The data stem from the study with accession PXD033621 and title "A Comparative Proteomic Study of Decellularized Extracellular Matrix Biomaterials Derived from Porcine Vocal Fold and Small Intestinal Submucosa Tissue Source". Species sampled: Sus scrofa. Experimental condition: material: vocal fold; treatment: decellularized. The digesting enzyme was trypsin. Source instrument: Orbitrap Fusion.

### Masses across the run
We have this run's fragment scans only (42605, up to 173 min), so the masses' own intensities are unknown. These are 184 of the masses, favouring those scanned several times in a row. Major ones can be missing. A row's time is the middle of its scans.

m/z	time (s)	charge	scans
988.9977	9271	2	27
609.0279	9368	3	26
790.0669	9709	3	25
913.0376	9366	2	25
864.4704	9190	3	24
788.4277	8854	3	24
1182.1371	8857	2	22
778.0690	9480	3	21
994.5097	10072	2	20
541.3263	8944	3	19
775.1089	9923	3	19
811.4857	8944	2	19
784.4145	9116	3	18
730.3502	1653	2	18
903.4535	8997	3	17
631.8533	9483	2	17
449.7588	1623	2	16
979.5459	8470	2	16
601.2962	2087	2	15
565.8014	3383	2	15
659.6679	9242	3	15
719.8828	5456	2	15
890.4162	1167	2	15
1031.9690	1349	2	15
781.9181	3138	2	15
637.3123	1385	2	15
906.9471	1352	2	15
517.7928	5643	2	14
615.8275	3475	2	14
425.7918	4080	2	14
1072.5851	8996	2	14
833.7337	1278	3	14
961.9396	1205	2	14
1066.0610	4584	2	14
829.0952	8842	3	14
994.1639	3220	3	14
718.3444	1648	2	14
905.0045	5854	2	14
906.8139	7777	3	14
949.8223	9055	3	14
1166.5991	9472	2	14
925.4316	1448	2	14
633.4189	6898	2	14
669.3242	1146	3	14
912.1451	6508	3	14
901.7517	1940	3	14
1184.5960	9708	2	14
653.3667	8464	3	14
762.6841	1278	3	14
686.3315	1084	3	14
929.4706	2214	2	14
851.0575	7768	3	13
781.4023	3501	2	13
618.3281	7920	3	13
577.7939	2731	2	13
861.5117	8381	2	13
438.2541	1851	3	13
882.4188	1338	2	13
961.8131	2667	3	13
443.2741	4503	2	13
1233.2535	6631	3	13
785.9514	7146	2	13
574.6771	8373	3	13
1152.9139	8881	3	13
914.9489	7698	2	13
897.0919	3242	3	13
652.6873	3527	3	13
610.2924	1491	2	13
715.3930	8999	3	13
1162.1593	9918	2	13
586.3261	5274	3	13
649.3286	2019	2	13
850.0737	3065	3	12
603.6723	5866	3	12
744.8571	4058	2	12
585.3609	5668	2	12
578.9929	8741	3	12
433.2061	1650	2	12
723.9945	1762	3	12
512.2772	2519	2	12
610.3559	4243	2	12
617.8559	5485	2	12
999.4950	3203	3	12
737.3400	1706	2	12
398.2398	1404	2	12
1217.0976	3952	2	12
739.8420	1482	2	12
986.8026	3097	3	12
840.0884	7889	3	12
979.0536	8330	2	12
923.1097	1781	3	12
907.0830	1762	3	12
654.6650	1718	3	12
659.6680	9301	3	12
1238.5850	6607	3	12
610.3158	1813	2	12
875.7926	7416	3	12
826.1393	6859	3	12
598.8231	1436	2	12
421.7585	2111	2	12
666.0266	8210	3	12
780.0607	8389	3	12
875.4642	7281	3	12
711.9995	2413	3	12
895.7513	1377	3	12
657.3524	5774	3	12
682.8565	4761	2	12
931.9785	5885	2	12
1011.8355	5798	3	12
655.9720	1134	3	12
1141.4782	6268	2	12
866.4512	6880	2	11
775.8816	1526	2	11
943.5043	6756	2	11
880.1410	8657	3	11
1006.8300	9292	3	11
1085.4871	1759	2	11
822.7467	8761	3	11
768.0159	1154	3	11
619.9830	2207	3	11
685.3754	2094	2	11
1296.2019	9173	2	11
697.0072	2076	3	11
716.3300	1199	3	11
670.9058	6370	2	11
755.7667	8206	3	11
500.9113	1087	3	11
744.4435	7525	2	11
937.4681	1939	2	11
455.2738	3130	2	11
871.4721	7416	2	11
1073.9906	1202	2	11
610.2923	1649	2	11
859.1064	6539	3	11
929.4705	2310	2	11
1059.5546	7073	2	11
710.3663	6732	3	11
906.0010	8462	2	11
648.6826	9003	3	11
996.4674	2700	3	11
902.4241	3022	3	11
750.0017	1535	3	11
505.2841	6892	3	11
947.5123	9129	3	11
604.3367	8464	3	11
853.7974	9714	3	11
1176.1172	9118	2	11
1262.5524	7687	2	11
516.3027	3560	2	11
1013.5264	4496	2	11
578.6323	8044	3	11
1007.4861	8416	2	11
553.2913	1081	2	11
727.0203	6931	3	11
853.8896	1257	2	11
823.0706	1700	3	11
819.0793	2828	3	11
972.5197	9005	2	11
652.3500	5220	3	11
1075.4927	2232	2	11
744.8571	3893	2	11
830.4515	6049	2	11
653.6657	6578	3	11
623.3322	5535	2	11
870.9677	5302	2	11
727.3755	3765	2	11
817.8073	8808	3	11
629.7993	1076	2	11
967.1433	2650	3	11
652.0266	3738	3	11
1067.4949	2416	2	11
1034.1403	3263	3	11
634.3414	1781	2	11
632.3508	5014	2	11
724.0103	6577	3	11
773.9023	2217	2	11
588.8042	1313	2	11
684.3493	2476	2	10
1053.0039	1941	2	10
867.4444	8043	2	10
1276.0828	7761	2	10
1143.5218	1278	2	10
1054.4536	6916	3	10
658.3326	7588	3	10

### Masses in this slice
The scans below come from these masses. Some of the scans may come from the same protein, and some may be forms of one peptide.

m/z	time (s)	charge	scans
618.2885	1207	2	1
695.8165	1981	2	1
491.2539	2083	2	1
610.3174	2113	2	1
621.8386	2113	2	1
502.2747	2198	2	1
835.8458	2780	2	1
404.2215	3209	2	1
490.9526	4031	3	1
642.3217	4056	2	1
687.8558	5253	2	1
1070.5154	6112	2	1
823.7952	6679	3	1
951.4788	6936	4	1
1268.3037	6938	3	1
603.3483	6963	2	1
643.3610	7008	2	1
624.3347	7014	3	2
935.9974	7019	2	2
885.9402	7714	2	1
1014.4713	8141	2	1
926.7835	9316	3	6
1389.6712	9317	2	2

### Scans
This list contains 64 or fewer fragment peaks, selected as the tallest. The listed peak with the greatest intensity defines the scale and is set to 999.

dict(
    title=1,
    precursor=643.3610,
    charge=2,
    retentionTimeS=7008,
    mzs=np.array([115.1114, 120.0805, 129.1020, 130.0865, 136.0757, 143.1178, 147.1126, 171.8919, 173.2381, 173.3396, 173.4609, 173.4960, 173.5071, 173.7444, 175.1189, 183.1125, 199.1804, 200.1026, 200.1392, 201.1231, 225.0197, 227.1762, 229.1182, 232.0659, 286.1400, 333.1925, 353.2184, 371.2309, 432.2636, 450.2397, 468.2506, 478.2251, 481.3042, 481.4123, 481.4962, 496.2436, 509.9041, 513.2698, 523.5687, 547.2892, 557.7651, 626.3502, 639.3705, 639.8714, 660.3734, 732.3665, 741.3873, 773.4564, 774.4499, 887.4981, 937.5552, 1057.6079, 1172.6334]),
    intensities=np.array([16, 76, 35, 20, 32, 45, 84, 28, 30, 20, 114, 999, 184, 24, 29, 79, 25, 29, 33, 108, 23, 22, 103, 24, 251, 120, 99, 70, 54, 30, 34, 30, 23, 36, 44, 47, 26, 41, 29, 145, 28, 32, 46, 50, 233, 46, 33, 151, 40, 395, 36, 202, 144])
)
Peptide call: LDGLNLIDVWK - 99%
Source protein: Alkaline phosphatase (ALPL, A0A8D1WF37)
Peak annotations: 887.4981 is y7 | 286.1400 is b3 | 660.3734 is y5 | 1057.6079 is y9 | 773.4564 is y6 | 547.2892 is y4 | 1172.6334 is y10 | 333.1925 is y2 | 201.1231 is a2 | 229.1182 is b2 | 147.1126 is y1 | 432.2636 is y3 | 496.2436 is b5-NH3 | 513.2698 is b5 | 129.1020 is y1-H2O | 626.3502 is b6 | 199.1804 is int. LI-CO | 227.1762 is int. LI | 130.0865 is y1-NH3

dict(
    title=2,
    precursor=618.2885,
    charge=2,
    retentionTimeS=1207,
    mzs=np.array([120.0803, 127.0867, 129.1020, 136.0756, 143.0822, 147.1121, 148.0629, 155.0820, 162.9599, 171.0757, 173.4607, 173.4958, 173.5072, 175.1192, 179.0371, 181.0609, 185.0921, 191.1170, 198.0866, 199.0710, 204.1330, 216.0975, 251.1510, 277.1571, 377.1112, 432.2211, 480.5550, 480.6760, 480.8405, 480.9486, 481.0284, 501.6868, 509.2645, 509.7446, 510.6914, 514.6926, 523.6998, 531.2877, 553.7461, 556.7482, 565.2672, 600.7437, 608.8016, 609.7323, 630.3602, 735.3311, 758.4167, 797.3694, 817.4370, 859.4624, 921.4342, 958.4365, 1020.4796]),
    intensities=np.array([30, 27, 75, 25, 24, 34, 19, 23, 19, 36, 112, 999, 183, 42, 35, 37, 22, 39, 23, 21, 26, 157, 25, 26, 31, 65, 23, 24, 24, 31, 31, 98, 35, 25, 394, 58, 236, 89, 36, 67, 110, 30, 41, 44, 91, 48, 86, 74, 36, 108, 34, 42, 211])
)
Peptide call: SQC(+58.01)TQVVQER - 99%
Source protein: Desmoplakin (A0A480EUM4)
Peak annotations: 1020.4796 is y8 | 216.0975 is b2 | 859.4624 is y7 | 630.3602 is y5 | 531.2877 is y4 | 758.4167 is y6 | 432.2211 is y3 | 175.1192 is y1 | 377.1112 is b3 | 198.0866 is b2-H2O | 199.0710 is b2-NH3

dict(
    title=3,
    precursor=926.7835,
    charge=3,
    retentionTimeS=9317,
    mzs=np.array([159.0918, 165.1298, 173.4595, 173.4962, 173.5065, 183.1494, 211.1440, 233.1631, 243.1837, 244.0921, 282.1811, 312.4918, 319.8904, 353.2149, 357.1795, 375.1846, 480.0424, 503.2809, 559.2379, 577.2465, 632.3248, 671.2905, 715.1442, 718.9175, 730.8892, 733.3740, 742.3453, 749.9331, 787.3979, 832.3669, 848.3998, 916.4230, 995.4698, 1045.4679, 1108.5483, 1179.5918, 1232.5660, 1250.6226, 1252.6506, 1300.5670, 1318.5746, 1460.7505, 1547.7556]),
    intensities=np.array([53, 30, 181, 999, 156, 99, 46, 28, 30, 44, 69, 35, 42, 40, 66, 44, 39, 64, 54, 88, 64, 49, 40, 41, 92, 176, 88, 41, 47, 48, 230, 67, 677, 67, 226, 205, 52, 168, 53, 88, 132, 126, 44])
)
Peptide call: SSSLSDPLEEWSPIAAIFDTENLEK - 99%
Source protein: Desmoplakin (A0A480EUM4)
Peak annotations: 995.4698 is y8 | 848.3998 is y7 | 1108.5483 is y9 | 1179.5918 is y10 | 733.3740 is y6 | 1250.6226 is y11 | 1318.5746 is b12 | 1460.7505 is y13 | 183.1494 is int. PL-CO | 730.8892 is y13 2+ | 742.3453 is int. PLEEWS | 577.2465 is b6 | 1300.5670 is b12-H2O | 282.1811 is int. PIA | 916.4230 is b9 | 1045.4679 is b10 | 357.1795 is b4-H2O | 503.2809 is y4 | 632.3248 is y5 | 559.2379 is b6-H2O | 159.0918 is imm(W) | 211.1440 is int. PL | 375.1846 is b4 | 244.0921 is b3-H2O

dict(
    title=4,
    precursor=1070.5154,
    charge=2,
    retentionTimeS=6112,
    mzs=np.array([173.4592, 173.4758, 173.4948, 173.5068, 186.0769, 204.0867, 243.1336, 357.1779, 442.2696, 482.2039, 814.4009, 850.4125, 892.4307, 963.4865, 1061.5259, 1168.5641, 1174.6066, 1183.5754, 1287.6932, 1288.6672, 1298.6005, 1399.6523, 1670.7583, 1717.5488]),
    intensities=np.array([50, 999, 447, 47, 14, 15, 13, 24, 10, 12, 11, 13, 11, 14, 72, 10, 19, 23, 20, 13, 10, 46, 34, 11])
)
Peptide call: LENIN(+0.98)GVTDGYLNSLC(+58.01)TVR - 90%
Source protein: Desmoplakin (A0A480EUM4)
Peak annotations: 1399.6523 is y12 | 1670.7583 is y15 | 357.1779 is b3 | 1183.5754 is y10 | 963.4865 is y8 | 243.1336 is b2 | 850.4125 is y7 | 892.4307 is y16 2+ | 1298.6005 is y11

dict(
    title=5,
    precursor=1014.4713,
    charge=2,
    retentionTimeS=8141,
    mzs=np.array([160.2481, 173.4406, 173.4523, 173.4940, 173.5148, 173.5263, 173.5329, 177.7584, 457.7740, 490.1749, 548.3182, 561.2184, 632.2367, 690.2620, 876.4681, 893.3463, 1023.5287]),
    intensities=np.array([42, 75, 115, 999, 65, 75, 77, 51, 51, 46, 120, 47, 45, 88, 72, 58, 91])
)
Peptide call: (+42.01)-SASSDAEMAIFGEAAPYLR - 90%
Source protein: Myosin-8 (MYH8, A0A8D1Q7A9)
Peak annotations: 548.3182 is y4 | 1023.5287 is y9 | 690.2620 is b7 | 876.4681 is y8 | 561.2184 is b6 | 490.1749 is b5

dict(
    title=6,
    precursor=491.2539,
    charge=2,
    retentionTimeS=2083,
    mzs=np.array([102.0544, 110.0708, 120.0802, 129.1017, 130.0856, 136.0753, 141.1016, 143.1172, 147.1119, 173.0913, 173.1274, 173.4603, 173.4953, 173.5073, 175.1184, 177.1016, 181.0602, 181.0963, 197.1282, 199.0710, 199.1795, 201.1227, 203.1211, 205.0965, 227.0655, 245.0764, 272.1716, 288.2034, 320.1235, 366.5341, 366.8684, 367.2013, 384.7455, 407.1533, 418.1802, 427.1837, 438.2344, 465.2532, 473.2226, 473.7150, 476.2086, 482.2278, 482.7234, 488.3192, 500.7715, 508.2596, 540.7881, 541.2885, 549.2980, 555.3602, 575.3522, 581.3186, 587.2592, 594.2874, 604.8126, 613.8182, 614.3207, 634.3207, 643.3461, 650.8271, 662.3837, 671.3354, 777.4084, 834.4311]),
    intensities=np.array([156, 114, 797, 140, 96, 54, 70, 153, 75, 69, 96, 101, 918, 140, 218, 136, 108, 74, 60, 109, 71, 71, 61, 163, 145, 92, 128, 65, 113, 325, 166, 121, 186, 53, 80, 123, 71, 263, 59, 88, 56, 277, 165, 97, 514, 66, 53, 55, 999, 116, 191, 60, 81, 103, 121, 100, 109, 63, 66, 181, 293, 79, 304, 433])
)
Peptide call: FGDSSTVLR - 99%
Source protein: Desmoplakin (A0A480EUM4)
Peak annotations: 120.0802 is imm(F) | 834.4311 is y8 | 777.4084 is y7 | 662.3837 is y6 | 175.1184 is y1 | 575.3522 is y5 | 205.0965 is b2 | 177.1016 is a2 | 320.1235 is b3 | 488.3192 is y4 | 288.2034 is y2 | 407.1533 is b4

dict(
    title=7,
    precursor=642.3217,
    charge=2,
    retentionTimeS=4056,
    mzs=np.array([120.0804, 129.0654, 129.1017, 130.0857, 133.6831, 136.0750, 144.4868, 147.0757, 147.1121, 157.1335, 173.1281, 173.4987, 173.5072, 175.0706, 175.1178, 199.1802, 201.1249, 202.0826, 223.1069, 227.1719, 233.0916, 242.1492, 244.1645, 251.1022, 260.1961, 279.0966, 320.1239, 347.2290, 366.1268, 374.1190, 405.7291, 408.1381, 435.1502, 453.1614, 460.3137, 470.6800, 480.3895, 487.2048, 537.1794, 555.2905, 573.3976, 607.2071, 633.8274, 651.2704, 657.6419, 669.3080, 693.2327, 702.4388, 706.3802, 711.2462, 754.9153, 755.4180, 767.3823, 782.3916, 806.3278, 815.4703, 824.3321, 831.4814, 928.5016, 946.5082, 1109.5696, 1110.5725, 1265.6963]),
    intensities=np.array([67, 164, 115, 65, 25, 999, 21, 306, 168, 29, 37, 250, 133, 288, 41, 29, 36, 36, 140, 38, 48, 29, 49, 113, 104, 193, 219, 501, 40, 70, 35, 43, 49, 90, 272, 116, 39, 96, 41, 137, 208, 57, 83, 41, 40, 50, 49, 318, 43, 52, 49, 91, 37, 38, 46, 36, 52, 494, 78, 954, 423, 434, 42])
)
Peptide call: SSYDEEIISLK - 99%
Source protein: Desmoplakin (A0A480EUM4)
Peak annotations: 136.0750 is imm(Y) | 946.5082 is y8 | 347.2290 is y3 | 831.4814 is y7 | 1110.5725 is y9 isotope | 1109.5696 is y9 | 702.4388 is y6 | 147.0757 is a2 | 175.0706 is b2 | 460.3137 is y4 | 320.1239 is b3-H2O | 573.3976 is y5 | 279.0966 is int. YD | 147.1121 is y1 | 223.1069 is int. SY-CO | 555.2905 is y9 2+ | 129.1017 is y1-H2O | 251.1022 is int. SY | 260.1961 is y2 | 487.2048 is int. DEEI | 453.1614 is b4 | 928.5016 is y8-H2O | 374.1190 is int. DEE | 130.0857 is y1-NH3 | 711.2462 is b6 | 824.3321 is b7 | 693.2327 is b6-H2O | 435.1502 is b4-H2O | 233.0916 is int. SY-H2O | 806.3278 is b7-H2O | 408.1381 is int. YDE | 537.1794 is int. YDEE | 366.1268 is int. SYD | 173.1281 is int. IS-CO | 201.1249 is int. IS

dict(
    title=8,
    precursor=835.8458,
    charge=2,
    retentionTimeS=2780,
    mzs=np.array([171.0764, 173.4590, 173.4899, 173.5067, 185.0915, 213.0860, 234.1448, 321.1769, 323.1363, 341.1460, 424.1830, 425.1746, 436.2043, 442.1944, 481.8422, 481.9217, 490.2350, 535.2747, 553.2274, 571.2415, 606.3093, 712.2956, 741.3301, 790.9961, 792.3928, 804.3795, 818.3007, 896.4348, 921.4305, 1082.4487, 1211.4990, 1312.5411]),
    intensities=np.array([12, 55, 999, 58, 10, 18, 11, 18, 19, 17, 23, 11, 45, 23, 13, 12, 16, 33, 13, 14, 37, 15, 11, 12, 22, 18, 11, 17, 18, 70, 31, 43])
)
Peptide call: ETQTEC(+58.01)EWAVDSSK - 99%
Source protein: Desmoplakin (A0A480EUM4)
Peak annotations: 1082.4487 is y9 | 436.2043 is y4 | 1312.5411 is y11 | 606.3093 is y6 | 535.2747 is y5 | 1211.4990 is y10 | 442.1944 is b4-H2O | 792.3928 is y7 | 921.4305 is y8 | 213.0860 is b2-H2O | 321.1769 is y3 | 341.1460 is b3-H2O | 712.2956 is y12-NH3 2+ | 571.2415 is b5-H2O | 234.1448 is y2

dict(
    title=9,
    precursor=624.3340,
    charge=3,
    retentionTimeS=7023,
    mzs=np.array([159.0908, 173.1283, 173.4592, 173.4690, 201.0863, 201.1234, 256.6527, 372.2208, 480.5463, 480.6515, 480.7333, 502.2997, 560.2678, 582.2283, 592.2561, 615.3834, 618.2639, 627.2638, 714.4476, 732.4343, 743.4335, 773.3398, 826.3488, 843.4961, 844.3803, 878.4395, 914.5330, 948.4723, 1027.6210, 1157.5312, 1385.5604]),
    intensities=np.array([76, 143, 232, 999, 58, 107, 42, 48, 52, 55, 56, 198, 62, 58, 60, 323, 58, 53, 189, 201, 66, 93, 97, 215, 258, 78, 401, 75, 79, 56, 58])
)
Peptide call: SIQNDSQAIAEVLNQLK - 99%
Source protein: Desmoplakin (A0A480EUM4)
Peak annotations: 914.5330 is y8 | 615.3834 is y5 | 844.3803 is b8 | 843.4961 is y7 | 502.2997 is y4 | 714.4476 is y6 | 173.1283 is a2 | 201.1234 is b2 | 773.3398 is b7 | 1027.6210 is y9 | 201.0863 is int. AE

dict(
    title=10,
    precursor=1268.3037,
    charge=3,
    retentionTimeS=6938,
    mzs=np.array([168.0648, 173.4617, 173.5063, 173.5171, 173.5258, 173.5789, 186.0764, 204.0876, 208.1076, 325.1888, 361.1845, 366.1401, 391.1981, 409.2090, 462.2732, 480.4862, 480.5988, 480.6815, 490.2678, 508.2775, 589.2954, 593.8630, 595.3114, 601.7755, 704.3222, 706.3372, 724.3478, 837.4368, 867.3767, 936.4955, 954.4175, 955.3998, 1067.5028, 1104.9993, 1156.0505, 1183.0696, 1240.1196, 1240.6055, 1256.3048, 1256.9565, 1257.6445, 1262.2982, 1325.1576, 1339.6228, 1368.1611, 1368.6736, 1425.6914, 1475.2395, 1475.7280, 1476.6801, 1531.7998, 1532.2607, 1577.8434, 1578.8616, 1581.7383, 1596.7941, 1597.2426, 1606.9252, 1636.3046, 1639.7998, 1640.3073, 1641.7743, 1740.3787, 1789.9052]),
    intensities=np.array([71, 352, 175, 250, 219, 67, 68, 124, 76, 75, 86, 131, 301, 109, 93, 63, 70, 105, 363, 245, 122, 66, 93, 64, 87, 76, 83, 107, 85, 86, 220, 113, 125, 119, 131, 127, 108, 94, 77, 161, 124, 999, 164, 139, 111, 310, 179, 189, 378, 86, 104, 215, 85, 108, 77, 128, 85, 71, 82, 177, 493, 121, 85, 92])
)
Peptide call: QPVTVSELVDSGILRPSTVNELESGQISYDEVGER - 90%
Source protein: Desmoplakin (A0A480EUM4)
Peak annotations: 1262.2982 is p-H2O 3+ | 1640.3073 is y30 2+ isotope | 1368.6736 is y25 2+ isotope | 508.2775 is b5-NH3 | 954.4175 is y8 | 1475.2395 is y27 2+ | 1425.6914 is y26 2+ | 1639.7998 is y30 2+ | 1339.6228 is y12 | 1183.0696 is y21 2+ | 1067.5028 is y9 | 589.2954 is y5 | 1368.1611 is y25 2+ | 409.2090 is b4-NH3 | 837.4368 is b8-NH3 | 595.3114 is b6-NH3 | 704.3222 is y6 | 361.1845 is y3 | 936.4955 is b9-NH3 | 1577.8434 is b15-NH3 | 867.3767 is y7 | 724.3478 is b7-NH3 | 1581.7383 is y14 | 208.1076 is b2-H2O | 325.1888 is b3

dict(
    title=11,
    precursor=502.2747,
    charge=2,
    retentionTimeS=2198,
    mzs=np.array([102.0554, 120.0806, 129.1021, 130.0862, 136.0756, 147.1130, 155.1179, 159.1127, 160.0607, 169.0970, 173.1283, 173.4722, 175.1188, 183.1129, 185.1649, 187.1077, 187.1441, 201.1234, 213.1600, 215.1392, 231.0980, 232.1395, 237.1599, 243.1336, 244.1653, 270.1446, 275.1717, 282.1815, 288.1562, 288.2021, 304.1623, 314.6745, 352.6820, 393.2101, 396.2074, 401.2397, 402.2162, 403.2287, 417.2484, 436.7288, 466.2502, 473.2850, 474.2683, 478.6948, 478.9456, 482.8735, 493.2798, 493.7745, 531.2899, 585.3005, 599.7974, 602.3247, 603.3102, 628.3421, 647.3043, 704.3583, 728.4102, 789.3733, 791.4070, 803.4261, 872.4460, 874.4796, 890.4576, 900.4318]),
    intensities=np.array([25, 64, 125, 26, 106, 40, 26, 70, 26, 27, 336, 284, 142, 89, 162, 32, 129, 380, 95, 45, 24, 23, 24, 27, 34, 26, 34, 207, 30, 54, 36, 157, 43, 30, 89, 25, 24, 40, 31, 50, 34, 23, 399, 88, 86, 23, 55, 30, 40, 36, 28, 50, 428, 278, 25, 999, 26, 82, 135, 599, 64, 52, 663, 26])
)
Peptide call: ISVTEGIER - 99%
Source protein: Desmoplakin (A0A480EUM4)
Peak annotations: 704.3583 is y6 | 890.4576 is y8 | 803.4261 is y7 | 603.3102 is y5 | 474.2683 is y4 | 201.1234 is b2 | 173.1283 is a2 | 282.1815 is b3-H2O | 175.1188 is y1 | 183.1129 is b2-H2O | 159.1127 is int. SV-CO | 872.4460 is y8-H2O | 436.7288 is y8-H2O 2+ | 215.1392 is int. IE-CO | 352.6820 is y6 2+ | 585.3005 is y5-H2O | 304.1623 is y2 | 187.1077 is int. SV | 417.2484 is y3 | 393.2101 is y7-H2O 2+ | 288.1562 is int. SVT | 243.1336 is int. IE | 169.0970 is int. SV-H2O | 270.1446 is int. SVT-H2O | 401.2397 is b4 | 102.0554 is imm(E) | 231.0980 is int. TE | 402.2162 is y7 2+

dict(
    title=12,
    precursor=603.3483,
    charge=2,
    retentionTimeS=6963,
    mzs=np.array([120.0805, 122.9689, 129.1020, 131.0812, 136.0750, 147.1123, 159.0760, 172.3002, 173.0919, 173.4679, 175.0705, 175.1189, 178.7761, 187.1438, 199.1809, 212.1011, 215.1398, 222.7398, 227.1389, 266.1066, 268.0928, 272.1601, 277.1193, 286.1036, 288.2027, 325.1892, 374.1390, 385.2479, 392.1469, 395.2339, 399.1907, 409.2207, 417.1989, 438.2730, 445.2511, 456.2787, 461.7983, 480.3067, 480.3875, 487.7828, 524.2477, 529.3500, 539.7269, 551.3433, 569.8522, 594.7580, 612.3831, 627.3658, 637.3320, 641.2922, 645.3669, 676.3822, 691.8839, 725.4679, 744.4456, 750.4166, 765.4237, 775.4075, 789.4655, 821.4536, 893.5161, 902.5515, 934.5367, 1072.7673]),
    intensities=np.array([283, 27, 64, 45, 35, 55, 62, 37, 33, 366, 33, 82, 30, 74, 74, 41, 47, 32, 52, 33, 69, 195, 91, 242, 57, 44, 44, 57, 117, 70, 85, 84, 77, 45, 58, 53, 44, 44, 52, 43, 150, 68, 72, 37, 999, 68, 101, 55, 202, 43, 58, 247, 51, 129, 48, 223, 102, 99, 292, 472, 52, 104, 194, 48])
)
Peptide call: SALLALLDAYR - 99%
Source protein: UMP-CMP kinase 2, mitochondrial (A0A8D0XZG1)
Peak annotations: 821.4536 is y7 | 750.4166 is y6 | 637.3320 is y5 | 272.1601 is b3 | 934.5367 is y8 | 524.2477 is y4 | 409.2207 is y3 | 175.1189 is y1 | 159.0760 is b2 | 385.2479 is b4 | 456.2787 is b5 | 438.2730 is b5-H2O | 131.0812 is a2 | 136.0750 is imm(Y)

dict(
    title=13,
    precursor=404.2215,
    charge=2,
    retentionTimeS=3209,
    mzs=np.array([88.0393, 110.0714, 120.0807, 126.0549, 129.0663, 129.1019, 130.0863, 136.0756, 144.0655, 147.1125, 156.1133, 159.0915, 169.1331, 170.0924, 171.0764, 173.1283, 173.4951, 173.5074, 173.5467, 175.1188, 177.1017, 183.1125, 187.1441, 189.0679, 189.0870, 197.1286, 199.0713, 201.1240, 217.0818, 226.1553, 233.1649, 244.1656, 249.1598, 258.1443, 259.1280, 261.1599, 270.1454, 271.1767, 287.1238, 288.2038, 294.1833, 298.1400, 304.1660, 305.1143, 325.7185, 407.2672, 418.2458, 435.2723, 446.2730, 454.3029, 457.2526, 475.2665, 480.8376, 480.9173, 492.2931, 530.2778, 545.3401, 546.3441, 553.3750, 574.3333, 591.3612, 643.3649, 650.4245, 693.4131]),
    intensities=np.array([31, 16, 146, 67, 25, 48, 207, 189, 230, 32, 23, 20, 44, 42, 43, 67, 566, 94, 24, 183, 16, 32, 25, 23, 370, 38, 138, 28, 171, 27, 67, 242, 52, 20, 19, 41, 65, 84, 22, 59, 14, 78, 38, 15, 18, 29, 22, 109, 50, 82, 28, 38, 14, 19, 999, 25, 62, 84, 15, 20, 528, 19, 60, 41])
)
Peptide call: DTVGFLR - 99%
Source protein: Epidermal growth factor receptor kinase substrate 8-like protein 2 (EPS8L2, A0A5G2QJE4)
Peak annotations: 492.2931 is y4 | 591.3612 is y5 | 189.0870 is a2 | 175.1188 is y1 | 217.0818 is b2 | 120.0807 is imm(F) | 199.0713 is b2-H2O | 435.2723 is y3 | 271.1767 is y2-NH3 | 298.1400 is b3-H2O | 233.1649 is int. FL-CO | 173.1283 is int. TV-CO | 288.2038 is y2 | 261.1599 is int. FL | 475.2665 is y4-NH3 | 304.1660 is int. VGF | 183.1125 is int. TV-H2O | 88.0393 is a1 | 201.1240 is int. TV | 418.2458 is y3-NH3 | 574.3333 is y5-NH3 | 258.1443 is int. TVG

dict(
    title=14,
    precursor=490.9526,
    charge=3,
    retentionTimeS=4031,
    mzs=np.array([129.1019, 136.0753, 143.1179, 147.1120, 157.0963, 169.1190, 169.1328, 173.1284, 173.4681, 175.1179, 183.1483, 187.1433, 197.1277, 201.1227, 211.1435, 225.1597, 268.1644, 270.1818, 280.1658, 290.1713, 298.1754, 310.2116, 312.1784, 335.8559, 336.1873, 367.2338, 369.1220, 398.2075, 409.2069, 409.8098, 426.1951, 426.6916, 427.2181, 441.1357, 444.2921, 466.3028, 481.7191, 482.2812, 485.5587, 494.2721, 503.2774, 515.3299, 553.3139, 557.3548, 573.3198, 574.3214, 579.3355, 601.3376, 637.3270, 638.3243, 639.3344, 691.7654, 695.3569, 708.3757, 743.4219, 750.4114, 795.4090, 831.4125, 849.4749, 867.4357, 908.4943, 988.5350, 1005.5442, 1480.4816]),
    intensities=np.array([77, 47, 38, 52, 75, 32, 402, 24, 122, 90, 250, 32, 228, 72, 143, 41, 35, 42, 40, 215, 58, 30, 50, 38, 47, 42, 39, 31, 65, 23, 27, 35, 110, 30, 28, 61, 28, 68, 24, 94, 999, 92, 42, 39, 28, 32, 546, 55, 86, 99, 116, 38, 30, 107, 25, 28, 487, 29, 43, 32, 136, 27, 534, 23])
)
Peptide call: VGLPVPLSEPGIHR - 99%
Source protein: Epidermal growth factor receptor kinase substrate 8-like protein 2 (EPS8L2, A0A5G2QJE4)
Peak annotations: 503.2774 is y9 2+ | 579.3355 is y5 | 1005.5442 is y9 | 795.4090 is y7 | 169.1328 is int. PV-CO | 183.1483 is int. LP-CO | 197.1277 is int. PV | 290.1713 is y5 2+ | 211.1435 is int. LP | 908.4943 is y8 | 427.2181 is int. PLSE | 708.3757 is y6 | 494.2721 is y9-H2O 2+ | 175.1179 is y1 | 129.1019 is a2 | 157.0963 is b2 | 201.1227 is int. LS | 482.2812 is y4 | 466.3028 is b5 | 298.1754 is int. PLS | 601.3376 is y11 2+ | 312.1784 is y2 | 270.1818 is b3 | 367.2338 is b4 | 280.1658 is int. PLS-H2O | 268.1644 is int. GLP | 398.2075 is y7 2+ | 310.2116 is int. LPV | 173.1284 is int. LS-CO

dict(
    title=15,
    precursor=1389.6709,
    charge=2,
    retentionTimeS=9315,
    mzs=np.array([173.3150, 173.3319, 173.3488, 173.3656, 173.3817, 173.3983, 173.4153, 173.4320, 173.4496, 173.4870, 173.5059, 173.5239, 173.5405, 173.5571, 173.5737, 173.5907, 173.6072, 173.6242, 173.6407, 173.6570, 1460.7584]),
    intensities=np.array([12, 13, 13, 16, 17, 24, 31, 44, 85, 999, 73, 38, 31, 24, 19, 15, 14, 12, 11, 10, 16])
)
Peptide call: SSSLSDPLEEWSPIAAIFDTENLEK - 60% or anything else - 40%
Source protein: Desmoplakin (A0A480EUM4), if the peptide is right
Peak annotations: 1460.7584 is y13

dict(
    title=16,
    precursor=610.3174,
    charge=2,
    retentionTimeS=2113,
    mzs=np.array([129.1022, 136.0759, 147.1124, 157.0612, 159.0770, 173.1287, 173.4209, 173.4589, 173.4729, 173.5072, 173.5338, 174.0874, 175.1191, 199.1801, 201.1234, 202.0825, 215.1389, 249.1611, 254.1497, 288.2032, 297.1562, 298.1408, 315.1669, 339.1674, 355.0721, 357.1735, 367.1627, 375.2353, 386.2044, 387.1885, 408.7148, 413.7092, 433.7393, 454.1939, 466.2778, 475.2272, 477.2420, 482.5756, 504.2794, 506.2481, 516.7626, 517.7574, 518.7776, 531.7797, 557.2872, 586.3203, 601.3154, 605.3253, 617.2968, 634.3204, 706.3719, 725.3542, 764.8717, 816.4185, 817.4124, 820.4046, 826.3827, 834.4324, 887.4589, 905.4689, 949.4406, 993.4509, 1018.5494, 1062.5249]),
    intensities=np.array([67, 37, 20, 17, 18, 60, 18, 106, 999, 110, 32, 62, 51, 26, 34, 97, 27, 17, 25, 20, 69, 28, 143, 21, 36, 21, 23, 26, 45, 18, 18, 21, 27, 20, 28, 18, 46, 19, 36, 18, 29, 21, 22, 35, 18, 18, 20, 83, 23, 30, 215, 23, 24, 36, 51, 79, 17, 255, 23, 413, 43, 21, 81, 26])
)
Peptide call: NSLAQTTESLR - 99%
Source protein: Desmoplakin (A0A480EUM4)
Peak annotations: 905.4689 is y8 | 834.4324 is y7 | 706.3719 is y6 | 315.1669 is b3 | 202.0825 is b2 | 605.3253 is y5 | 1018.5494 is y9 | 297.1562 is b3-H2O | 174.0874 is a2 | 173.1287 is int. SL-CO | 817.4124 is y7-NH3 | 175.1191 is y1 | 386.2044 is b4 | 504.2794 is y4 | 816.4185 is y7-H2O | 201.1234 is int. SL | 298.1408 is b3-NH3 | 375.2353 is y3 | 887.4589 is y8-H2O | 601.3154 is p-H2O 2+ | 288.2032 is y2 | 408.7148 is y7-H2O 2+

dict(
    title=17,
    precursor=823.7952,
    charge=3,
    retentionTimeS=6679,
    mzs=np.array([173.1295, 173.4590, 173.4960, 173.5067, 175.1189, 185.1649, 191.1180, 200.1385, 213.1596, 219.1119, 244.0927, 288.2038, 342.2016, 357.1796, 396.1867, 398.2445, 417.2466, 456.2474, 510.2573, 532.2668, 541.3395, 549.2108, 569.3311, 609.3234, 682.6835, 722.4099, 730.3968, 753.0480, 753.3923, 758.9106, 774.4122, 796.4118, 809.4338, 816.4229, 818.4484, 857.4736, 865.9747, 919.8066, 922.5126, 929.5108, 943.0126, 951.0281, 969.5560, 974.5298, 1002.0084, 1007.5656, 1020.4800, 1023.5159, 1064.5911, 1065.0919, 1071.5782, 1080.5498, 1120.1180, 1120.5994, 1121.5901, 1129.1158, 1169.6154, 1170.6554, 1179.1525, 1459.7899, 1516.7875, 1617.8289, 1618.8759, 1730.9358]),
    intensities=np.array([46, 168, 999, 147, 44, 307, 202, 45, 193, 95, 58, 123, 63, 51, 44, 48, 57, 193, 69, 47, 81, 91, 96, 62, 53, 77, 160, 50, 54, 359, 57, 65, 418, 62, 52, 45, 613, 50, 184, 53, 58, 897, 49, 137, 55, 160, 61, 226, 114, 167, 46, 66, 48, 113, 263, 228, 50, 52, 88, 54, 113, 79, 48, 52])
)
Peptide call: IVENLGILTGPQLFSLNKDELR - 99%
Source protein: Epidermal growth factor receptor kinase substrate 8-like protein 2 (EPS8L2, A0A5G2QJE4)
Peak annotations: 951.0281 is y17 2+ | 865.9747 is y15 2+ | 809.4338 is y14 2+ | 758.9106 is y13 2+ | 185.1649 is a2 | 1121.5901 is y9 | 1129.1158 is y20 2+ | 213.1596 is b2 | 456.2474 is b4 | 922.5126 is y16 2+ | 1065.0919 is y19 2+ isotope | 730.3968 is y12 2+ | 1007.5656 is y18 2+ | 974.5298 is y8 | 288.2038 is y2 | 1064.5911 is y19 2+ | 1120.5994 is y20-NH3 2+ | 1516.7875 is y13 | 569.3311 is b5 | 1617.8289 is y14 | 722.4099 is b7-NH3 | 342.2016 is b3 | 609.3234 is b6-NH3 | 244.0927 is int. EN | 774.4122 is y6 | 417.2466 is y3 | 1459.7899 is y12 | 1730.9358 is y15 | 357.1796 is int. ENL | 969.5560 is b18 2+ | 1120.1180 is y20-H2O 2+ | 532.2668 is y4 | 857.4736 is y15-NH3 2+ | 175.1189 is y1

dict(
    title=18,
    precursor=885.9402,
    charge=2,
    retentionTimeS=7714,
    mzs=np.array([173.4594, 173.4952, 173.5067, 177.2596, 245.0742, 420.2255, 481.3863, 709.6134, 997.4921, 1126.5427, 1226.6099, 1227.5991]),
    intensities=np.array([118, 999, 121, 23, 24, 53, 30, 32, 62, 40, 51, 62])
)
Peptide call: SGSLSLTQFADMISWK - 60% or anything else - 40%
Source protein: Desmoplakin (A0A480EUM4), if the peptide is right
Peak annotations: 997.4921 is y8 | 420.2255 is y3 | 1226.6099 is y10

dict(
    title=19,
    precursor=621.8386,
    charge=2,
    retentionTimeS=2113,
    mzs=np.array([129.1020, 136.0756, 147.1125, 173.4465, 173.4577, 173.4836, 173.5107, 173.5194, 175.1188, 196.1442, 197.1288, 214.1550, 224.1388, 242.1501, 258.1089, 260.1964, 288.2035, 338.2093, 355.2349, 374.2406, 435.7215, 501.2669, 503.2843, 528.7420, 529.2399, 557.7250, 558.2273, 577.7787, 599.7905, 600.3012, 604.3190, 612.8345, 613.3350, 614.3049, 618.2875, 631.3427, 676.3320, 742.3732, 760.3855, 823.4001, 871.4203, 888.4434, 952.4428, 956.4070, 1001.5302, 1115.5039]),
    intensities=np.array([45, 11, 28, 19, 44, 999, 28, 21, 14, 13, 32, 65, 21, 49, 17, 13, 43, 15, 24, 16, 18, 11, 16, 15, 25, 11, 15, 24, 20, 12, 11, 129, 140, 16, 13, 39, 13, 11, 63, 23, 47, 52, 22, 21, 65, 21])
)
Peptide call: QLLQEQENLK - 99%
Source protein: Desmoplakin (A0A480EUM4)
Peak annotations: 613.3350 is p-H2O 2+ isotope | 612.8345 is p-H2O 2+ | 1001.5302 is y8 | 214.1550 is a2 | 760.3855 is y6 | 888.4434 is y7 | 242.1501 is b2 | 871.4203 is y7-NH3 | 129.1020 is y1-H2O | 631.3427 is y5 | 147.1125 is y1 | 355.2349 is b3 | 224.1388 is b2-H2O | 435.7215 is y7-H2O 2+ | 503.2843 is y4 | 374.2406 is y3 | 338.2093 is b3-NH3 | 260.1964 is y2 | 742.3732 is y6-H2O | 501.2669 is y8 2+
Probably co-isolated: KYEFGESDLR (2+, m/z 622.30): 175.1188 is y1 | 288.2035 is y2 | 676.3320 is y6 | 823.4001 is y7 | 952.4428 is y8 | 956.4070 is b8 | 1115.5039 is y9

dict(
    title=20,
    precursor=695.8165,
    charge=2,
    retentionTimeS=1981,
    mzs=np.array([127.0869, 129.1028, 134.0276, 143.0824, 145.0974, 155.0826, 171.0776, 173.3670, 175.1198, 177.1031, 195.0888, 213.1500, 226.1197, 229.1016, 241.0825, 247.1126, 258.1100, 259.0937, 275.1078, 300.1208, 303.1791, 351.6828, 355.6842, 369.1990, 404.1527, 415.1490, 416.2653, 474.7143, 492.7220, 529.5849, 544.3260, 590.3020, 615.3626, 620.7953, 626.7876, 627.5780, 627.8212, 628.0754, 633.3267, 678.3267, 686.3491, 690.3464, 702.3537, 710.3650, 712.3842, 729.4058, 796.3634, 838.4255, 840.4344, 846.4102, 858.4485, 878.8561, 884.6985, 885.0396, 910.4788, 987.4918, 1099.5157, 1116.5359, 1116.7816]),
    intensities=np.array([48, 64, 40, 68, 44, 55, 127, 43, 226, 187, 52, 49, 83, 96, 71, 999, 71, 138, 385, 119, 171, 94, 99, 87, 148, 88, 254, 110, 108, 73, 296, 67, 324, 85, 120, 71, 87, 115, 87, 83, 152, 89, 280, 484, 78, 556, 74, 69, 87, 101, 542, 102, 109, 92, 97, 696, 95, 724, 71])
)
Peptide call: C(+58.01)LEEENAQLQR - 99%
Source protein: Desmoplakin (A0A480EUM4)
Peak annotations: 247.1126 is a2 | 1116.5359 is y9 | 987.4918 is y8 | 729.4058 is y6 | 858.4485 is y7 | 275.1078 is b2 | 615.3626 is y5 | 544.3260 is y4 | 416.2653 is y3 | 175.1198 is y1 | 303.1791 is y2 | 404.1527 is b3 | 259.0937 is int. EE | 1099.5157 is y9-NH3 | 840.4344 is y7-H2O | 712.3842 is y6-NH3 | 241.0825 is int. EE-H2O | 134.0276 is a1

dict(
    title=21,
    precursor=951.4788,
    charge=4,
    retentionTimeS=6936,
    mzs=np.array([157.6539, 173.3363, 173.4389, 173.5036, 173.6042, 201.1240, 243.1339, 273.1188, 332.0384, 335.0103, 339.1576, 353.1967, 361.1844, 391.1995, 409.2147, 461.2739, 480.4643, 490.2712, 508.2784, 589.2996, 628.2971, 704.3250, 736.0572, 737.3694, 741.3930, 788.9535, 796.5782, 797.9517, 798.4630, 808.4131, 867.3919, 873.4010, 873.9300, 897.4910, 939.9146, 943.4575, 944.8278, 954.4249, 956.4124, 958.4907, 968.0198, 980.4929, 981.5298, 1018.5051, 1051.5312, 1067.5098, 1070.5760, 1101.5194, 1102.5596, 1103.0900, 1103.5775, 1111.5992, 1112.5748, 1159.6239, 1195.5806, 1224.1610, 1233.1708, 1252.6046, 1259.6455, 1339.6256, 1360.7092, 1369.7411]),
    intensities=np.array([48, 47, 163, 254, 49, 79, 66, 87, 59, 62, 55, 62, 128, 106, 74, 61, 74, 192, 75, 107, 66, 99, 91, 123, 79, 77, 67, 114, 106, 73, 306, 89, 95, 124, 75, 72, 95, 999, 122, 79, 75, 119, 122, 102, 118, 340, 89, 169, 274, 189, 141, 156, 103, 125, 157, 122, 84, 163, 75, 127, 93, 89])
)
Same neutral mass as scan 10, in a different charge state and at about the same time. Shared peaks include scan 10's y3, y5, y6, y7, y8, y9 and y12.
Peptide call: QPVTVSELVDSGILRPSTVNELESGQISYDEVGER - 90%
Source protein: Desmoplakin (A0A480EUM4)
Peak annotations: 954.4249 is y8 | 1067.5098 is y9 | 867.3919 is y7 | 1103.0900 is b21-NH3 2+ | 1195.5806 is y10 | 1111.5992 is b21 2+ | 361.1844 is y3 | 1339.6256 is y12 | 1159.6239 is b22-NH3 2+ | 1051.5312 is b10-NH3 | 797.9517 is b15 2+ | 589.2996 is y5 | 704.3250 is y6 | 201.1240 is int. VT | 788.9535 is b15-H2O 2+ | 508.2784 is b5-NH3 | 409.2147 is b4-NH3 | 243.1339 is int. EL | 628.2971 is int. PSTVNE

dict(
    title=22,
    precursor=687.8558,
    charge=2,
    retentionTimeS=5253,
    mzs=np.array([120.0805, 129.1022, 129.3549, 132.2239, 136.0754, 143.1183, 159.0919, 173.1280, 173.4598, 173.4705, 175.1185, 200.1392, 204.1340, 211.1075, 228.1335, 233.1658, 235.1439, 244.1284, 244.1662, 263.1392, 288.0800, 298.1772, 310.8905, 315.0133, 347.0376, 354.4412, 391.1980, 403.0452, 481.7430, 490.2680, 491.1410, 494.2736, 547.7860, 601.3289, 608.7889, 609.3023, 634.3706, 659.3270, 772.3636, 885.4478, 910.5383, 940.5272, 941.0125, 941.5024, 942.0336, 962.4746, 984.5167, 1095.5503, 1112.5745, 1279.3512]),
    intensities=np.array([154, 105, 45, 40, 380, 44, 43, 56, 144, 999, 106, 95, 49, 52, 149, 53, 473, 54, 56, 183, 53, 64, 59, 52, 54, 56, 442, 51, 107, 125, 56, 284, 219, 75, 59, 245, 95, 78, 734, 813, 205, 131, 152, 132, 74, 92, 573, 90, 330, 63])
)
Peptide call: YVQVLYDFTAR - 99%
Source protein: Epidermal growth factor receptor kinase substrate 8-like protein 2 (EPS8L2, A0A5G2QJE4)
Peak annotations: 885.4478 is y7 | 772.3636 is y6 | 984.5167 is y8 | 235.1439 is a2 | 391.1980 is b3 | 136.0754 is imm(Y) | 1112.5745 is y9 | 494.2736 is y4 | 609.3023 is y5 | 547.7860 is y9-H2O 2+ | 263.1392 is b2 | 120.0805 is imm(F) | 228.1335 is int. VQ | 490.2680 is b4 | 175.1185 is y1 | 200.1392 is int. VQ-CO | 1095.5503 is y9-NH3

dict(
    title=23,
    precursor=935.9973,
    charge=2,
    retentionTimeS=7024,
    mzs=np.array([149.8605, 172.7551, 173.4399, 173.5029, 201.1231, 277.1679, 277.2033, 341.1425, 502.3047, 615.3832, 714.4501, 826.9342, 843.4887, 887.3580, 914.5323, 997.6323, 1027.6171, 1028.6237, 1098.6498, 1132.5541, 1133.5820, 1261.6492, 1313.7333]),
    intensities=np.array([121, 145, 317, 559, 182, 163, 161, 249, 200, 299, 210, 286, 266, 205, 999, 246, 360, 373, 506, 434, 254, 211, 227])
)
The same neutral mass as scan 9, in a different charge state and at about the same time. Shared peaks include scan 9's b2, y4, y5, y6, y7, y8 and y9.
Peptide call: SIQNDSQAIAEVLNQLK - 99%
Source protein: Desmoplakin (A0A480EUM4)
Peak annotations: 914.5323 is y8 | 1098.6498 is y10 | 1028.6237 is y9 isotope | 1027.6171 is y9 | 615.3832 is y5 | 826.9342 is y15-H2O 2+ | 843.4887 is y7 | 1313.7333 is y12 | 714.4501 is y6 | 502.3047 is y4 | 201.1231 is b2

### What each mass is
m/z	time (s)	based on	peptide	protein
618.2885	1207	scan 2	SQC(+58.01)TQVVQER	Desmoplakin (A0A480EUM4)
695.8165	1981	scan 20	C(+58.01)LEEENAQLQR	Desmoplakin (A0A480EUM4)
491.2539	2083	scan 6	FGDSSTVLR	Desmoplakin (A0A480EUM4)
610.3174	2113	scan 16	NSLAQTTESLR	Desmoplakin (A0A480EUM4)
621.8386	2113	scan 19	QLLQEQENLK	Desmoplakin (A0A480EUM4)
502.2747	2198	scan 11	ISVTEGIER	Desmoplakin (A0A480EUM4)
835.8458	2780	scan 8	ETQTEC(+58.01)EWAVDSSK	Desmoplakin (A0A480EUM4)
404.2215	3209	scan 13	DTVGFLR	EPS8L2
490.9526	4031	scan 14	VGLPVPLSEPGIHR	EPS8L2
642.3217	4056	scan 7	SSYDEEIISLK	Desmoplakin (A0A480EUM4)
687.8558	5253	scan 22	YVQVLYDFTAR	EPS8L2
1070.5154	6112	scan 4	LENIN(+0.98)GVTDGYLNSLC(+58.01)TVR	Desmoplakin (A0A480EUM4)
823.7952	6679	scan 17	IVENLGILTGPQLFSLNKDELR	EPS8L2
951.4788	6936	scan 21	QPVTVSELVDSGILRPSTVNELESGQISYDEVGER	Desmoplakin (A0A480EUM4)
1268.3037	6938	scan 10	QPVTVSELVDSGILRPSTVNELESGQISYDEVGER	Desmoplakin (A0A480EUM4)
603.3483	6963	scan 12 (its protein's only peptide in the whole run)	SALLALLDAYR	UMP-CMP kinase 2, mitochondrial (A0A8D0XZG1) (rests on one peptide)
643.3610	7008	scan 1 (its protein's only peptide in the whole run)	LDGLNLIDVWK	ALPL (rests on one peptide)
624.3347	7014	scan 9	SIQNDSQAIAEVLNQLK	Desmoplakin (A0A480EUM4)
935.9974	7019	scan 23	SIQNDSQAIAEVLNQLK	Desmoplakin (A0A480EUM4)
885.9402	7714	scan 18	SGSLSLTQFADMISWK (uncertain)	Desmoplakin (A0A480EUM4), if the peptide is right
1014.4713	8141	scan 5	(+42.01)-SASSDAEMAIFGEAAPYLR	MYH8
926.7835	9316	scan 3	SSSLSDPLEEWSPIAAIFDTENLEK	Desmoplakin (A0A480EUM4)
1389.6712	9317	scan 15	SSSLSDPLEEWSPIAAIFDTENLEK (uncertain)	Desmoplakin (A0A480EUM4), if the peptide is right

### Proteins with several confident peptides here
- Scans 2, 3, 4, 6, 7, 8, 9, 10, 11, 16, 19, 20, 21 and 23: 12 peptides of Desmoplakin (A0A480EUM4). These scans cover residues 720-736, 762-780, 926-934, 1362-1372, 1423-1433, 1508-1518, 1676-1685, 1812-1821, 1961-1974, 2224-2258 and 2620-2653 of its 2885 residues. Scans 15 and 18 may belong here too.
- Scans 13, 14, 17 and 22: 4 peptides of Epidermal growth factor receptor kinase substrate 8-like protein 2 (EPS8L2, A0A5G2QJE4). These scans cover residues 409-422, 561-567, 682-692 and 828-849 of its 898 residues.